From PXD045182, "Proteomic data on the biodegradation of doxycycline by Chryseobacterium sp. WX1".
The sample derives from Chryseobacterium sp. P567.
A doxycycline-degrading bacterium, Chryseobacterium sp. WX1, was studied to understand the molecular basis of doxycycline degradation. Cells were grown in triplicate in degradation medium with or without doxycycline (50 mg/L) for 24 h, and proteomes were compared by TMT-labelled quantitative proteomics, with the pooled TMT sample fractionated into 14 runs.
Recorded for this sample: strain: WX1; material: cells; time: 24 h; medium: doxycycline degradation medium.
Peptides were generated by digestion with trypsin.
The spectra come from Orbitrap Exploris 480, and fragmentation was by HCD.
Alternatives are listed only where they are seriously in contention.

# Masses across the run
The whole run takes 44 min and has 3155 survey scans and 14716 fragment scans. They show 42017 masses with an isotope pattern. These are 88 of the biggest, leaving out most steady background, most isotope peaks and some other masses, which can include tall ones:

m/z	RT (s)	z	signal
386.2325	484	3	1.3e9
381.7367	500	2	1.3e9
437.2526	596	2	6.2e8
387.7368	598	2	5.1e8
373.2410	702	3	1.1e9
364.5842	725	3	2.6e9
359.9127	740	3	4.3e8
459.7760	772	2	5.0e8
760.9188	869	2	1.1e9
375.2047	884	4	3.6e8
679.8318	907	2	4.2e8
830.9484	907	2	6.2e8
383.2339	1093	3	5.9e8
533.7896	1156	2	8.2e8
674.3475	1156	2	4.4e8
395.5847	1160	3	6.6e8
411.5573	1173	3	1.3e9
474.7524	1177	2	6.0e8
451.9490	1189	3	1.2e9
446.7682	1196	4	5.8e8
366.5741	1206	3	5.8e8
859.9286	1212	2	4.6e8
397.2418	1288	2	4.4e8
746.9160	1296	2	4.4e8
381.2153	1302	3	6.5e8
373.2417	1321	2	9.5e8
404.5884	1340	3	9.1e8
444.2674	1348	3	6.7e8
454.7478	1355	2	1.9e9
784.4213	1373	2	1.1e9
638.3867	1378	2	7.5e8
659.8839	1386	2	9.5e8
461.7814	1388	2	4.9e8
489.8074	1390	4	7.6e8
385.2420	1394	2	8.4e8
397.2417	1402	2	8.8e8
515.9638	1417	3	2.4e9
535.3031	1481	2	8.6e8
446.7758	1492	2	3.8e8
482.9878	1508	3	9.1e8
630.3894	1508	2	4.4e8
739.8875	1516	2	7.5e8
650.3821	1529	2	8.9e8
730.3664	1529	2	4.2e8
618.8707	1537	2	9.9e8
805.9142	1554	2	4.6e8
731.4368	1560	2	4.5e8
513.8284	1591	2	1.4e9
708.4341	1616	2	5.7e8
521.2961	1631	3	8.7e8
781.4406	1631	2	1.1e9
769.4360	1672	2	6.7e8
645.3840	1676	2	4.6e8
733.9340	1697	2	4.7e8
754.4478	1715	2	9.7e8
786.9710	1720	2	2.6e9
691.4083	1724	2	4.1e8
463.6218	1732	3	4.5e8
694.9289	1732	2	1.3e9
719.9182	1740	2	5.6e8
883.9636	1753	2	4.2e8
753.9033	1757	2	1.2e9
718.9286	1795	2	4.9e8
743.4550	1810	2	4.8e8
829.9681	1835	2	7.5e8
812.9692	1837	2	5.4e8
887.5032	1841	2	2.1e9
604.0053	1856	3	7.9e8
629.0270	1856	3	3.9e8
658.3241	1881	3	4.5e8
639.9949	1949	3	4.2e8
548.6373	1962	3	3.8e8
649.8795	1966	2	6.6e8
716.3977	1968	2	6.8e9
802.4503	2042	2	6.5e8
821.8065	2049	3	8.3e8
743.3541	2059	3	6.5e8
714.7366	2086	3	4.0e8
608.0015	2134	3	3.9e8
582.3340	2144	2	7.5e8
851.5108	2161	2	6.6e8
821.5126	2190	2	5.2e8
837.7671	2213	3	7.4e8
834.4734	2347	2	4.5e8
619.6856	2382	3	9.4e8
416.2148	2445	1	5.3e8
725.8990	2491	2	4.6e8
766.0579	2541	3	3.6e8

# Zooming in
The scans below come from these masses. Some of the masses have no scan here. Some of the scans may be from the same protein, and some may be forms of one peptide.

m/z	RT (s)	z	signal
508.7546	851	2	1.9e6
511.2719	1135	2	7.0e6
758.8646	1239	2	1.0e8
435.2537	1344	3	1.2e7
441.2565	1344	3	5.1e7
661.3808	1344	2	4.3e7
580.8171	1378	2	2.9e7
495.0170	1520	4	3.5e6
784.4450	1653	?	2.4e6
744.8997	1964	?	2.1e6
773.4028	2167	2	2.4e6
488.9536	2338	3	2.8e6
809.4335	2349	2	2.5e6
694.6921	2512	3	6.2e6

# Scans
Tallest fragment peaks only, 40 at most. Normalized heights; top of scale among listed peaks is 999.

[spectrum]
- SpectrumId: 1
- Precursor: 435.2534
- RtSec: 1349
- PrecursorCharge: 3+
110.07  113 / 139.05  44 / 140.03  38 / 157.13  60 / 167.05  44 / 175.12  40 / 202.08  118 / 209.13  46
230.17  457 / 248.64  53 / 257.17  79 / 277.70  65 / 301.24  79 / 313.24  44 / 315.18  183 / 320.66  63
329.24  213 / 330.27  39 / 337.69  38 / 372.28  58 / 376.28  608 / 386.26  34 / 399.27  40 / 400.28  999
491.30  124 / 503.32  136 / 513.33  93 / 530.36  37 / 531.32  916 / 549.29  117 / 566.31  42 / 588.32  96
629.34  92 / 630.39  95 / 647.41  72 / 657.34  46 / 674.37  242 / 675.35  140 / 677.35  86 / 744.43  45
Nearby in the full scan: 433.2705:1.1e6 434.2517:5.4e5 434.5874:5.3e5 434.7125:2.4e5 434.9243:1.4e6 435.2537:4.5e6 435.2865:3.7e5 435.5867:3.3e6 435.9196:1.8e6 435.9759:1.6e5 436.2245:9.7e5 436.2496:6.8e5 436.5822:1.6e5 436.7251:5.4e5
Ion assignments: 230.17 [cleaved tag], 301.24 [a1], 329.24 [b1], 337.69 [y4^2], 372.28 [a2], 376.28 [y1], 400.28 [b2], 491.30 [y2], 503.32 [a3], 531.32 [b3], 630.39 [b4], 657.34 [y4-NH3], 674.37 [y4], 744.43 [b5]
ID: (+229.16)-VAMVNS(-18.01)DK(+229.16)
Confidence in the match: highly likely, 90%
Source protein: Isocitrate dehydrogenase [NADP] (EG352_06005, A0AAD1DVL9, Chryseobacterium indologenes)

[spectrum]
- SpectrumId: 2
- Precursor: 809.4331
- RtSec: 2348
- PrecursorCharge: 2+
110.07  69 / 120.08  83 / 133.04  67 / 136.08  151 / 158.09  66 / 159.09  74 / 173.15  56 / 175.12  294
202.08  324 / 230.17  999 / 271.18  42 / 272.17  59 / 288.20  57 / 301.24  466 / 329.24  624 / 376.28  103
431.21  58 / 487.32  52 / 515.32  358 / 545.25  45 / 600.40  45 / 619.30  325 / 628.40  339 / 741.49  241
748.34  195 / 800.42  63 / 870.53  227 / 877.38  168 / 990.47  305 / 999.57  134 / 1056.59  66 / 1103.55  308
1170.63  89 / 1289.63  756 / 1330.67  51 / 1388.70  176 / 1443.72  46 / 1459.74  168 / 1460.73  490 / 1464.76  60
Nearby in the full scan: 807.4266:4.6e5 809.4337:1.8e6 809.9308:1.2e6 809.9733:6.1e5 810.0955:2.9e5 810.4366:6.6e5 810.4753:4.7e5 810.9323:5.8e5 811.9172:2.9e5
Ion assignments: 133.04 [imm(C(cam))], 158.09 [y1-NH3], 159.09 [imm(W)], 175.12 [y1], 230.17 [cleaved tag], 271.18 [y2-NH3], 288.20 [y2], 301.24 [a1], 329.24 [b1], 431.21 [y3-NH3], 487.32 [a2], 515.32 [b2], 545.25 [y4-NH3], 600.40 [a3], 619.30 [y5], 628.40 [b3], 741.49 [b4], 748.34 [y6], 800.42 [p-H2O^2], 870.53 [b5], 877.38 [y7], 990.47 [y8], 999.57 [b6], 1056.59 [b7], 1103.55 [y9], 1170.63 [b8], 1289.63 [y10], 1330.67 [b9]
ID: (+229.16)-VWLLEEGNC(+57.02)LR
Confidence in the match: almost certain, 99%
Source protein: LysR family transcriptional regulator (EG352_13535, A0A1Z3W5J5, Chryseobacterium indologenes)

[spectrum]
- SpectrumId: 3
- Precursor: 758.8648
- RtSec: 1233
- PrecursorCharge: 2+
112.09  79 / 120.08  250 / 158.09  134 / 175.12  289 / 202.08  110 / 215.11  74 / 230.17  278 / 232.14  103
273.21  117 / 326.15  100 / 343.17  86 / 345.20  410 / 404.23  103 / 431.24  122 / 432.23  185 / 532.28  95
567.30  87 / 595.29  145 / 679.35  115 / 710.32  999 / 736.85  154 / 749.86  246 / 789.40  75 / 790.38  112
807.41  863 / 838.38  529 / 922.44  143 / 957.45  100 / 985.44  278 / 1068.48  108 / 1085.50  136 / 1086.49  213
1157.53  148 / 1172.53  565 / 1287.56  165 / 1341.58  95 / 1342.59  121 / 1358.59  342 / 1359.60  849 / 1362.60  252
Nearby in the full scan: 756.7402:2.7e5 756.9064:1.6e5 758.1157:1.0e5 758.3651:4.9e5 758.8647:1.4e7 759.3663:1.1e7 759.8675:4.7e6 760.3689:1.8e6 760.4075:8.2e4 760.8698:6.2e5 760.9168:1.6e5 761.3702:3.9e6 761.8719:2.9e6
Ion assignments: 112.09 [imm(R-NH3)], 120.08 [imm(F)], 158.09 [y1-NH3], 175.12 [y1], 215.11 [y2-NH3], 230.17 [cleaved tag], 232.14 [y2], 343.17 [y3-NH3], 345.20 [b1], 404.23 [a2], 431.24 [y4], 432.23 [b2], 532.28 [y5], 567.30 [a3], 595.29 [b3], 679.35 [y6], 710.32 [b4], 749.86 [p-H2O^2], 789.40 [y7-H2O], 790.38 [y7-NH3], 807.41 [y7], 838.38 [b5], 922.44 [y8], 957.45 [a6], 985.44 [b6], 1068.48 [b7-H2O], 1085.50 [y9], 1086.49 [b7], 1157.53 [b8], 1172.53 [y10]
ID: (+229.16)-DSYDQFTAQGR
Confidence in the match: almost certain, 99%
Source protein: GatB/YqeY domain-containing protein (EU348_19545, A0A411DSA0, Chryseobacterium indologenes)

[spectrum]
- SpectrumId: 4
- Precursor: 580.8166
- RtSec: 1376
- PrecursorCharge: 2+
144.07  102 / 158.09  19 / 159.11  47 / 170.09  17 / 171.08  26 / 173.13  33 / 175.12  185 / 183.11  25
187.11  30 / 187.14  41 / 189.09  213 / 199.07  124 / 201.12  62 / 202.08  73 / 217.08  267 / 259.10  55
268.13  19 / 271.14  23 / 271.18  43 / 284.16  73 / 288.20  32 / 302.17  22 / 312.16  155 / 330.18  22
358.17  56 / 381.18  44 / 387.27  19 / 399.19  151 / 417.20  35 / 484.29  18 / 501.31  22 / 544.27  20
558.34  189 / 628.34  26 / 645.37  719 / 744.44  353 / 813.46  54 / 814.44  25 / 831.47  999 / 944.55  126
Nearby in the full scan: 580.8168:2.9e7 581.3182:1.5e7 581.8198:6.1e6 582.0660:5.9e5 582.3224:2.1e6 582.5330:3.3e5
Ion assignments: 158.09 [y1-NH3], 159.11 [int SV-CO], 173.13 [int IS-CO], 175.12 [y1], 183.11 [int IS-H2O], 187.11 [int SV], 189.09 [a2], 199.07 [b2-H2O], 201.12 [int IS], 217.08 [b2], 259.10 [int SGN], 271.14 [int GNV], 271.18 [y2-NH3], 288.20 [y2], 302.17 [a3], 312.16 [b3-H2O], 358.17 [int VSGN], 387.27 [y3], 399.19 [b4-H2O], 417.20 [b4], 484.29 [y4-NH3], 501.31 [y4], 558.34 [y5], 628.34 [y6-NH3], 645.37 [y6], 744.44 [y7], 813.46 [y8-H2O], 814.44 [y8-NH3], 831.47 [y8], 944.55 [y9]
ID: DTISVSGNVLR
Confidence in the match: almost certain, 99%
Source protein: Isocitrate dehydrogenase [NADP] (EG352_06005, A0AAD1DVL9, Chryseobacterium indologenes)

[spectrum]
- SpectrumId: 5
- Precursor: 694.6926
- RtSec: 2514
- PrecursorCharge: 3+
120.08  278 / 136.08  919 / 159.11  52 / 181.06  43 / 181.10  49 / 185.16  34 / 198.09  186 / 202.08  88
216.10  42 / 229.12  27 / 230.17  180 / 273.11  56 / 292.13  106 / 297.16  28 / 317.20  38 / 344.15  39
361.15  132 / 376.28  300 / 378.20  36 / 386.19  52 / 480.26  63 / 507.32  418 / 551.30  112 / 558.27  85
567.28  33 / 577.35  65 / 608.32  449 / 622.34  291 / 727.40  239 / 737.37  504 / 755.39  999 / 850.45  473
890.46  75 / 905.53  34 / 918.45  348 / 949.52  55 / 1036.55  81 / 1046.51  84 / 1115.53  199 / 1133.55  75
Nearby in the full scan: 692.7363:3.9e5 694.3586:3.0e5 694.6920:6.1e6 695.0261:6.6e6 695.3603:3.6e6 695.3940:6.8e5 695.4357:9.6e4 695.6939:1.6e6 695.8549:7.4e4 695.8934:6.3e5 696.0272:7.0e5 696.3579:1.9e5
Ion assignments: 120.08 [imm(F)], 136.08 [imm(Y)], 198.09 [int QS-H2O], 216.10 [int QS], 229.12 [int ID], 230.17 [cleaved tag], 292.13 [int YQ], 317.20 [b1], 344.15 [int IDD], 376.28 [y1], 480.26 [b2], 507.32 [y2], 551.30 [b3], 608.32 [b4], 622.34 [y3], 727.40 [a5], 737.37 [y4], 755.39 [b5], 850.45 [y5], 890.46 [a6], 918.45 [b6], 949.52 [y6], 1036.55 [y7], 1046.51 [b7], 1115.53 [b8-H2O], 1133.55 [b8]
ID: (+229.16)-SYAGFYQSVIDDMK(+229.16)
Confidence in the match: almost certain, 99%
Source protein: Isocitrate dehydrogenase [NADP] (EG352_06005, A0AAD1DVL9, Chryseobacterium indologenes)

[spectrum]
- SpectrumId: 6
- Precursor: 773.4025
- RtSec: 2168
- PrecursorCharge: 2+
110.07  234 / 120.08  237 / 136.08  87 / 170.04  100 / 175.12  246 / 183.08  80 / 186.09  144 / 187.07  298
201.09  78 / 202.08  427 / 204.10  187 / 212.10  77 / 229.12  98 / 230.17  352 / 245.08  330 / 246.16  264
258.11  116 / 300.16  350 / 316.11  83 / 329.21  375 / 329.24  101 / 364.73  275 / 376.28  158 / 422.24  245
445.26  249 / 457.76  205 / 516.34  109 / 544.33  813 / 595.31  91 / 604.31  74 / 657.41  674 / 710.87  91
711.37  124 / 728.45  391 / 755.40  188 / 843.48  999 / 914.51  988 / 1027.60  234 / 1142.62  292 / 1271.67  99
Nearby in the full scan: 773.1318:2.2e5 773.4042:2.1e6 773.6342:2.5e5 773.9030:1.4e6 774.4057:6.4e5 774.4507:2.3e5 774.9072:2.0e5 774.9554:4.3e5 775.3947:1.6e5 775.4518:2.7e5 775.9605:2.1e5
Ion assignments: 183.08 [int EA-H2O], 186.09 [y2-H2O], 187.07 [y2-NH3], 201.09 [int EA], 204.10 [y2], 229.12 [int LD], 230.17 [cleaved tag], 245.08 [int DE], 258.11 [y3-NH3], 300.16 [int LAD], 316.11 [int DEA], 445.26 [b2], 516.34 [a3], 544.33 [b3], 657.41 [b4], 728.45 [b5], 843.48 [b6], 914.51 [b7], 1027.60 [b8], 1142.62 [b9], 1271.67 [b10]
ID: (+229.16)-SQVLADALDEANA
Confidence in the match: almost certain, 99%
Source protein: Isocitrate dehydrogenase [NADP] (EG352_06005, A0AAD1DVL9, Chryseobacterium indologenes)

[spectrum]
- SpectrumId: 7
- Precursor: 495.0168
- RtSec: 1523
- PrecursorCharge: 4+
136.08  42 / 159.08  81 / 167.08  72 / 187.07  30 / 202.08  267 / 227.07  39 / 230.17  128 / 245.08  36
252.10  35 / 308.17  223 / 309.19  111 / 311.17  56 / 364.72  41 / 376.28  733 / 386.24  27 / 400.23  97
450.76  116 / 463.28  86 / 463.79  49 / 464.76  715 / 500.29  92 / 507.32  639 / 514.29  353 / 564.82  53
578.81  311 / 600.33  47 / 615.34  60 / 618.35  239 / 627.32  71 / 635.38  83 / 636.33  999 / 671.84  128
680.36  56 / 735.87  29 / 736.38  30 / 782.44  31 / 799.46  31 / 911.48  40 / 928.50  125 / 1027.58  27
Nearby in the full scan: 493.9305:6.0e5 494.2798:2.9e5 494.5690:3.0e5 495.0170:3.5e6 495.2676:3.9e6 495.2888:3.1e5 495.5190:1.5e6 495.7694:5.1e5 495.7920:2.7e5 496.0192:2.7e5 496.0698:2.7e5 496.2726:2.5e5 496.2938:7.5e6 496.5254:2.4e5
Ion assignments: 159.08 [int DA-CO], 187.07 [int DA], 227.07 [int ED-H2O], 230.17 [cleaved tag], 245.08 [int ED], 308.17 [b3^2], 364.72 [b4^2], 376.28 [y1], 400.23 [b5^2], 464.76 [b6^2], 507.32 [y2], 514.29 [b7^2], 578.81 [b8^2], 615.34 [b3], 618.35 [y3-NH3], 627.32 [b9-H2O^2], 635.38 [y3], 636.33 [b9^2], 671.84 [b10^2], 735.87 [b11^2], 736.38 [b11^2 M+1], 782.44 [b5-NH3], 799.46 [b5], 911.48 [b6-NH3], 928.50 [b6], 1027.58 [b7]
ID: (+229.16)-RNDLAEVEDAQMK(+229.16)
Confidence in the match: almost certain, 99%
Source protein: GatB/YqeY domain-containing protein (EU348_19545, A0A411DSA0, Chryseobacterium indologenes)

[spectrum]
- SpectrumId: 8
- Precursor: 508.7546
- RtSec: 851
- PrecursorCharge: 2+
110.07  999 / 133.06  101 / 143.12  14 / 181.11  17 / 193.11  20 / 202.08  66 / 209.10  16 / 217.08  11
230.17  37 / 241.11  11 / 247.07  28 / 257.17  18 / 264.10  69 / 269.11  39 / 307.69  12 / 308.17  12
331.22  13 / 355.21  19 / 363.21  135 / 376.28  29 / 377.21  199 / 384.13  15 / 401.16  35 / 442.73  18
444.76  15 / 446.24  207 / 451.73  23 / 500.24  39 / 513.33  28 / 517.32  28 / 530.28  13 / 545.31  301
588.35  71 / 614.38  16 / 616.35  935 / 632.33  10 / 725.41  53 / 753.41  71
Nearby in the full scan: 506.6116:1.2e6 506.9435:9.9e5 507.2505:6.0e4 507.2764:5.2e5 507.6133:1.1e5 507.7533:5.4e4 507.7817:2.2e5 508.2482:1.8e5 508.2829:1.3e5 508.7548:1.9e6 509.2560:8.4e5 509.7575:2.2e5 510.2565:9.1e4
Ion assignments: 110.07 [imm(H)], 133.06 [y1], 181.11 [int AH-CO], 209.10 [int AH], 230.17 [cleaved tag], 241.11 [int HM-CO], 247.07 [y2-NH3], 264.10 [y2], 269.11 [int HM], 308.17 [int VAH], 331.22 [b1], 377.21 [b5^2], 384.13 [y3-NH3], 401.16 [y3], 442.73 [b6^2], 446.24 [b2], 500.24 [p-NH3^2], 517.32 [a3], 545.31 [b3], 588.35 [a4], 616.35 [b4], 725.41 [a5], 753.41 [b5]
ID: (+229.16)-TDVAHMN
Confidence in the match: almost certain, 99%
Source protein: Isocitrate dehydrogenase [NADP] (EG352_06005, A0AAD1DVL9, Chryseobacterium indologenes)

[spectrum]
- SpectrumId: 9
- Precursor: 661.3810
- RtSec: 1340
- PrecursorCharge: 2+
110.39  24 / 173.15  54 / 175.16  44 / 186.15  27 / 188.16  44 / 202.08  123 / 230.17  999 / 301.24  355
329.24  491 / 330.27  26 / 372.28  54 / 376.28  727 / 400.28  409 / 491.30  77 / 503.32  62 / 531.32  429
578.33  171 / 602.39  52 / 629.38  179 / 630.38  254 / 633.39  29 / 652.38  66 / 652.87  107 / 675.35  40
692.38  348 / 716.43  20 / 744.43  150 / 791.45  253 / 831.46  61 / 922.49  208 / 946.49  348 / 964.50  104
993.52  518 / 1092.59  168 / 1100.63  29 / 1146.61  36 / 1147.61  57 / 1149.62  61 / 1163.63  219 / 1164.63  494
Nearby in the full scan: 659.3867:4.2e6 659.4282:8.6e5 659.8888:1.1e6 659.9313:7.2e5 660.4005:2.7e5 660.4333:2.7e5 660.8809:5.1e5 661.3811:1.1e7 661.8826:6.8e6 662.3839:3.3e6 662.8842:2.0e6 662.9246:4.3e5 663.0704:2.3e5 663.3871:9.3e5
Compared with scan 1, the neutral mass is about 18.01 Da heavier. Recurring here: that scan's b1, b2, b3, b4, b5, y1 and y2. Shifted by that mass: scan 1's y4 to 692.38.
Ion assignments: 230.17 [cleaved tag], 301.24 [a1], 329.24 [b1], 372.28 [a2], 376.28 [y1], 400.28 [b2], 491.30 [y2], 503.32 [a3], 531.32 [b3], 578.33 [y3], 602.39 [a4], 630.38 [b4], 652.38 [p-H2O^2], 652.87 [p-NH3^2], 675.35 [y4-NH3], 692.38 [y4], 716.43 [a5], 744.43 [b5], 791.45 [y5], 831.46 [b6], 922.49 [y6], 946.49 [b7], 993.52 [y7]
ID: (+229.16)-VAMVNSDK(+229.16)
Confidence in the match: almost certain, 99%
Source protein: Isocitrate dehydrogenase [NADP] (EG352_06005, A0AAD1DVL9, Chryseobacterium indologenes)

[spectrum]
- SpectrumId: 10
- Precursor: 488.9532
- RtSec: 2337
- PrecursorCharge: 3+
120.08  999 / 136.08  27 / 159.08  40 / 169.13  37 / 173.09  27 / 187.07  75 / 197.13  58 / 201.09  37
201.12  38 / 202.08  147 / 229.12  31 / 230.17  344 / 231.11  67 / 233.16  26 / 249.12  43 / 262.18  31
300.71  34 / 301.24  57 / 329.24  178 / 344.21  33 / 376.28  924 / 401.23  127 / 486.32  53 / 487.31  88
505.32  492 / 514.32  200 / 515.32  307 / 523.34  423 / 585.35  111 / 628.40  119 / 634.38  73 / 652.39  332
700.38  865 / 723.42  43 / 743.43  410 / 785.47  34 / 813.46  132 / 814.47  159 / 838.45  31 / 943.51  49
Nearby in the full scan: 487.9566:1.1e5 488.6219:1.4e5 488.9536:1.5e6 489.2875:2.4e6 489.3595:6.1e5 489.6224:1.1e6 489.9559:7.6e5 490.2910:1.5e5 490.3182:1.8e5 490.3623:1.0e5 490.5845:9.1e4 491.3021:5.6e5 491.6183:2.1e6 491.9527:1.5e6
Ion assignments: 120.08 [imm(F)], 159.08 [int AD-CO], 187.07 [int AD], 201.12 [int DL-CO], 229.12 [int DL], 230.17 [cleaved tag], 344.21 [b1], 376.28 [y1], 401.23 [b2], 486.32 [a3], 487.31 [y2-H2O], 505.32 [y2], 514.32 [b3], 585.35 [b4], 634.38 [y3-H2O], 652.39 [y3], 700.38 [b5], 785.47 [a6], 813.46 [b6], 943.51 [b7-NH3]
ID: (+229.16)-NGLADLFEK(+229.16)
Confidence in the match: almost certain, 99%
Source protein: Isocitrate dehydrogenase [NADP] (EG352_06005, A0AAD1DVL9, Chryseobacterium indologenes)

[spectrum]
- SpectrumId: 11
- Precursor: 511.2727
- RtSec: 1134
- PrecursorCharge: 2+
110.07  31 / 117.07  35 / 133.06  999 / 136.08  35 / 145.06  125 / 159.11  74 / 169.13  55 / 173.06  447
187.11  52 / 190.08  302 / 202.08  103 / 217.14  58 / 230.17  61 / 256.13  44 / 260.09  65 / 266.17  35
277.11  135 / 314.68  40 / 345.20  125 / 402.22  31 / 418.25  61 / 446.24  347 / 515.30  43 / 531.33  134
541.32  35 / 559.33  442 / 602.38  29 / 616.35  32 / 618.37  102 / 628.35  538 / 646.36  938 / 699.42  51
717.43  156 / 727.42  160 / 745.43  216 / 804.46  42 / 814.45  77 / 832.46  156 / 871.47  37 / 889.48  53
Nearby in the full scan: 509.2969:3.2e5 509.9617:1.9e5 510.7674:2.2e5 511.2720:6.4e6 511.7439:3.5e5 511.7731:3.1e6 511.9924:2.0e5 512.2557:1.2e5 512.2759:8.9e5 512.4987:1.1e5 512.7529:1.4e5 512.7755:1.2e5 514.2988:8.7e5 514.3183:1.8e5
Ion assignments: 117.07 [int SG-CO], 133.06 [y1], 145.06 [int SG], 159.11 [int SV-CO], 173.06 [y2-NH3], 187.11 [int SV], 190.08 [y2], 230.17 [cleaved tag], 260.09 [y3-NH3], 277.11 [y3], 345.20 [b1], 418.25 [a2], 446.24 [b2], 531.33 [a3], 541.32 [b3-H2O], 559.33 [b3], 618.37 [a4], 628.35 [b4-H2O], 646.36 [b4], 717.43 [a5], 727.42 [b5-H2O], 745.43 [b5], 804.46 [a6], 814.45 [b6-H2O], 832.46 [b6], 871.47 [b7-H2O], 889.48 [b7]
ID: (+229.16)-DTISVSGN
Confidence in the match: almost certain, 99%
Source protein: Isocitrate dehydrogenase [NADP] (EG352_06005, A0AAD1DVL9, Chryseobacterium indologenes)

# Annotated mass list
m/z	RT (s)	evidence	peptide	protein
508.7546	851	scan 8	(+229.16)-TDVAHMN	Isocitrate dehydrogenase [NADP] (A0AAD1DVL9)
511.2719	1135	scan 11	(+229.16)-DTISVSGN	Isocitrate dehydrogenase [NADP] (A0AAD1DVL9)
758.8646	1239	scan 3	(+229.16)-DSYDQFTAQGR	GatB/YqeY domain-containing protein (A0A411DSA0)
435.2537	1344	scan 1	(+229.16)-VAMVNS(-18.01)DK(+229.16)	Isocitrate dehydrogenase [NADP] (A0AAD1DVL9)
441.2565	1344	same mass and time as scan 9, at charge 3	(+229.16)-VAMVNSDK(+229.16)	Isocitrate dehydrogenase [NADP] (A0AAD1DVL9)
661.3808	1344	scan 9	(+229.16)-VAMVNSDK(+229.16)	Isocitrate dehydrogenase [NADP] (A0AAD1DVL9)
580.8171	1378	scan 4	DTISVSGNVLR	Isocitrate dehydrogenase [NADP] (A0AAD1DVL9)
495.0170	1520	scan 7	(+229.16)-RNDLAEVEDAQMK(+229.16)	GatB/YqeY domain-containing protein (A0A411DSA0)
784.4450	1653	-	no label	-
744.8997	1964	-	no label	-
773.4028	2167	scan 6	(+229.16)-SQVLADALDEANA	Isocitrate dehydrogenase [NADP] (A0AAD1DVL9)
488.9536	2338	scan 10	(+229.16)-NGLADLFEK(+229.16)	Isocitrate dehydrogenase [NADP] (A0AAD1DVL9)
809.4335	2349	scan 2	(+229.16)-VWLLEEGNC(+57.02)LR	LysR family transcriptional regulator (A0A1Z3W5J5)
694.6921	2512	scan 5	(+229.16)-SYAGFYQSVIDDMK(+229.16)	Isocitrate dehydrogenase [NADP] (A0AAD1DVL9)

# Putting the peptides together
- Scans 1, 4, 5, 6, 8, 9, 10 and 11: 7 peptides of Isocitrate dehydrogenase [NADP] (EG352_06005, A0AAD1DVL9, Chryseobacterium indologenes). These scans cover residues 172-178, 296-304, 328-335, 380-393, 536-546 and 625-637 of its 739 residues.
- Scans 3 and 7: 2 peptides of GatB/YqeY domain-containing protein (EU348_19545, A0A411DSA0, Chryseobacterium indologenes). These scans cover residues 63-85 of its 148 residues.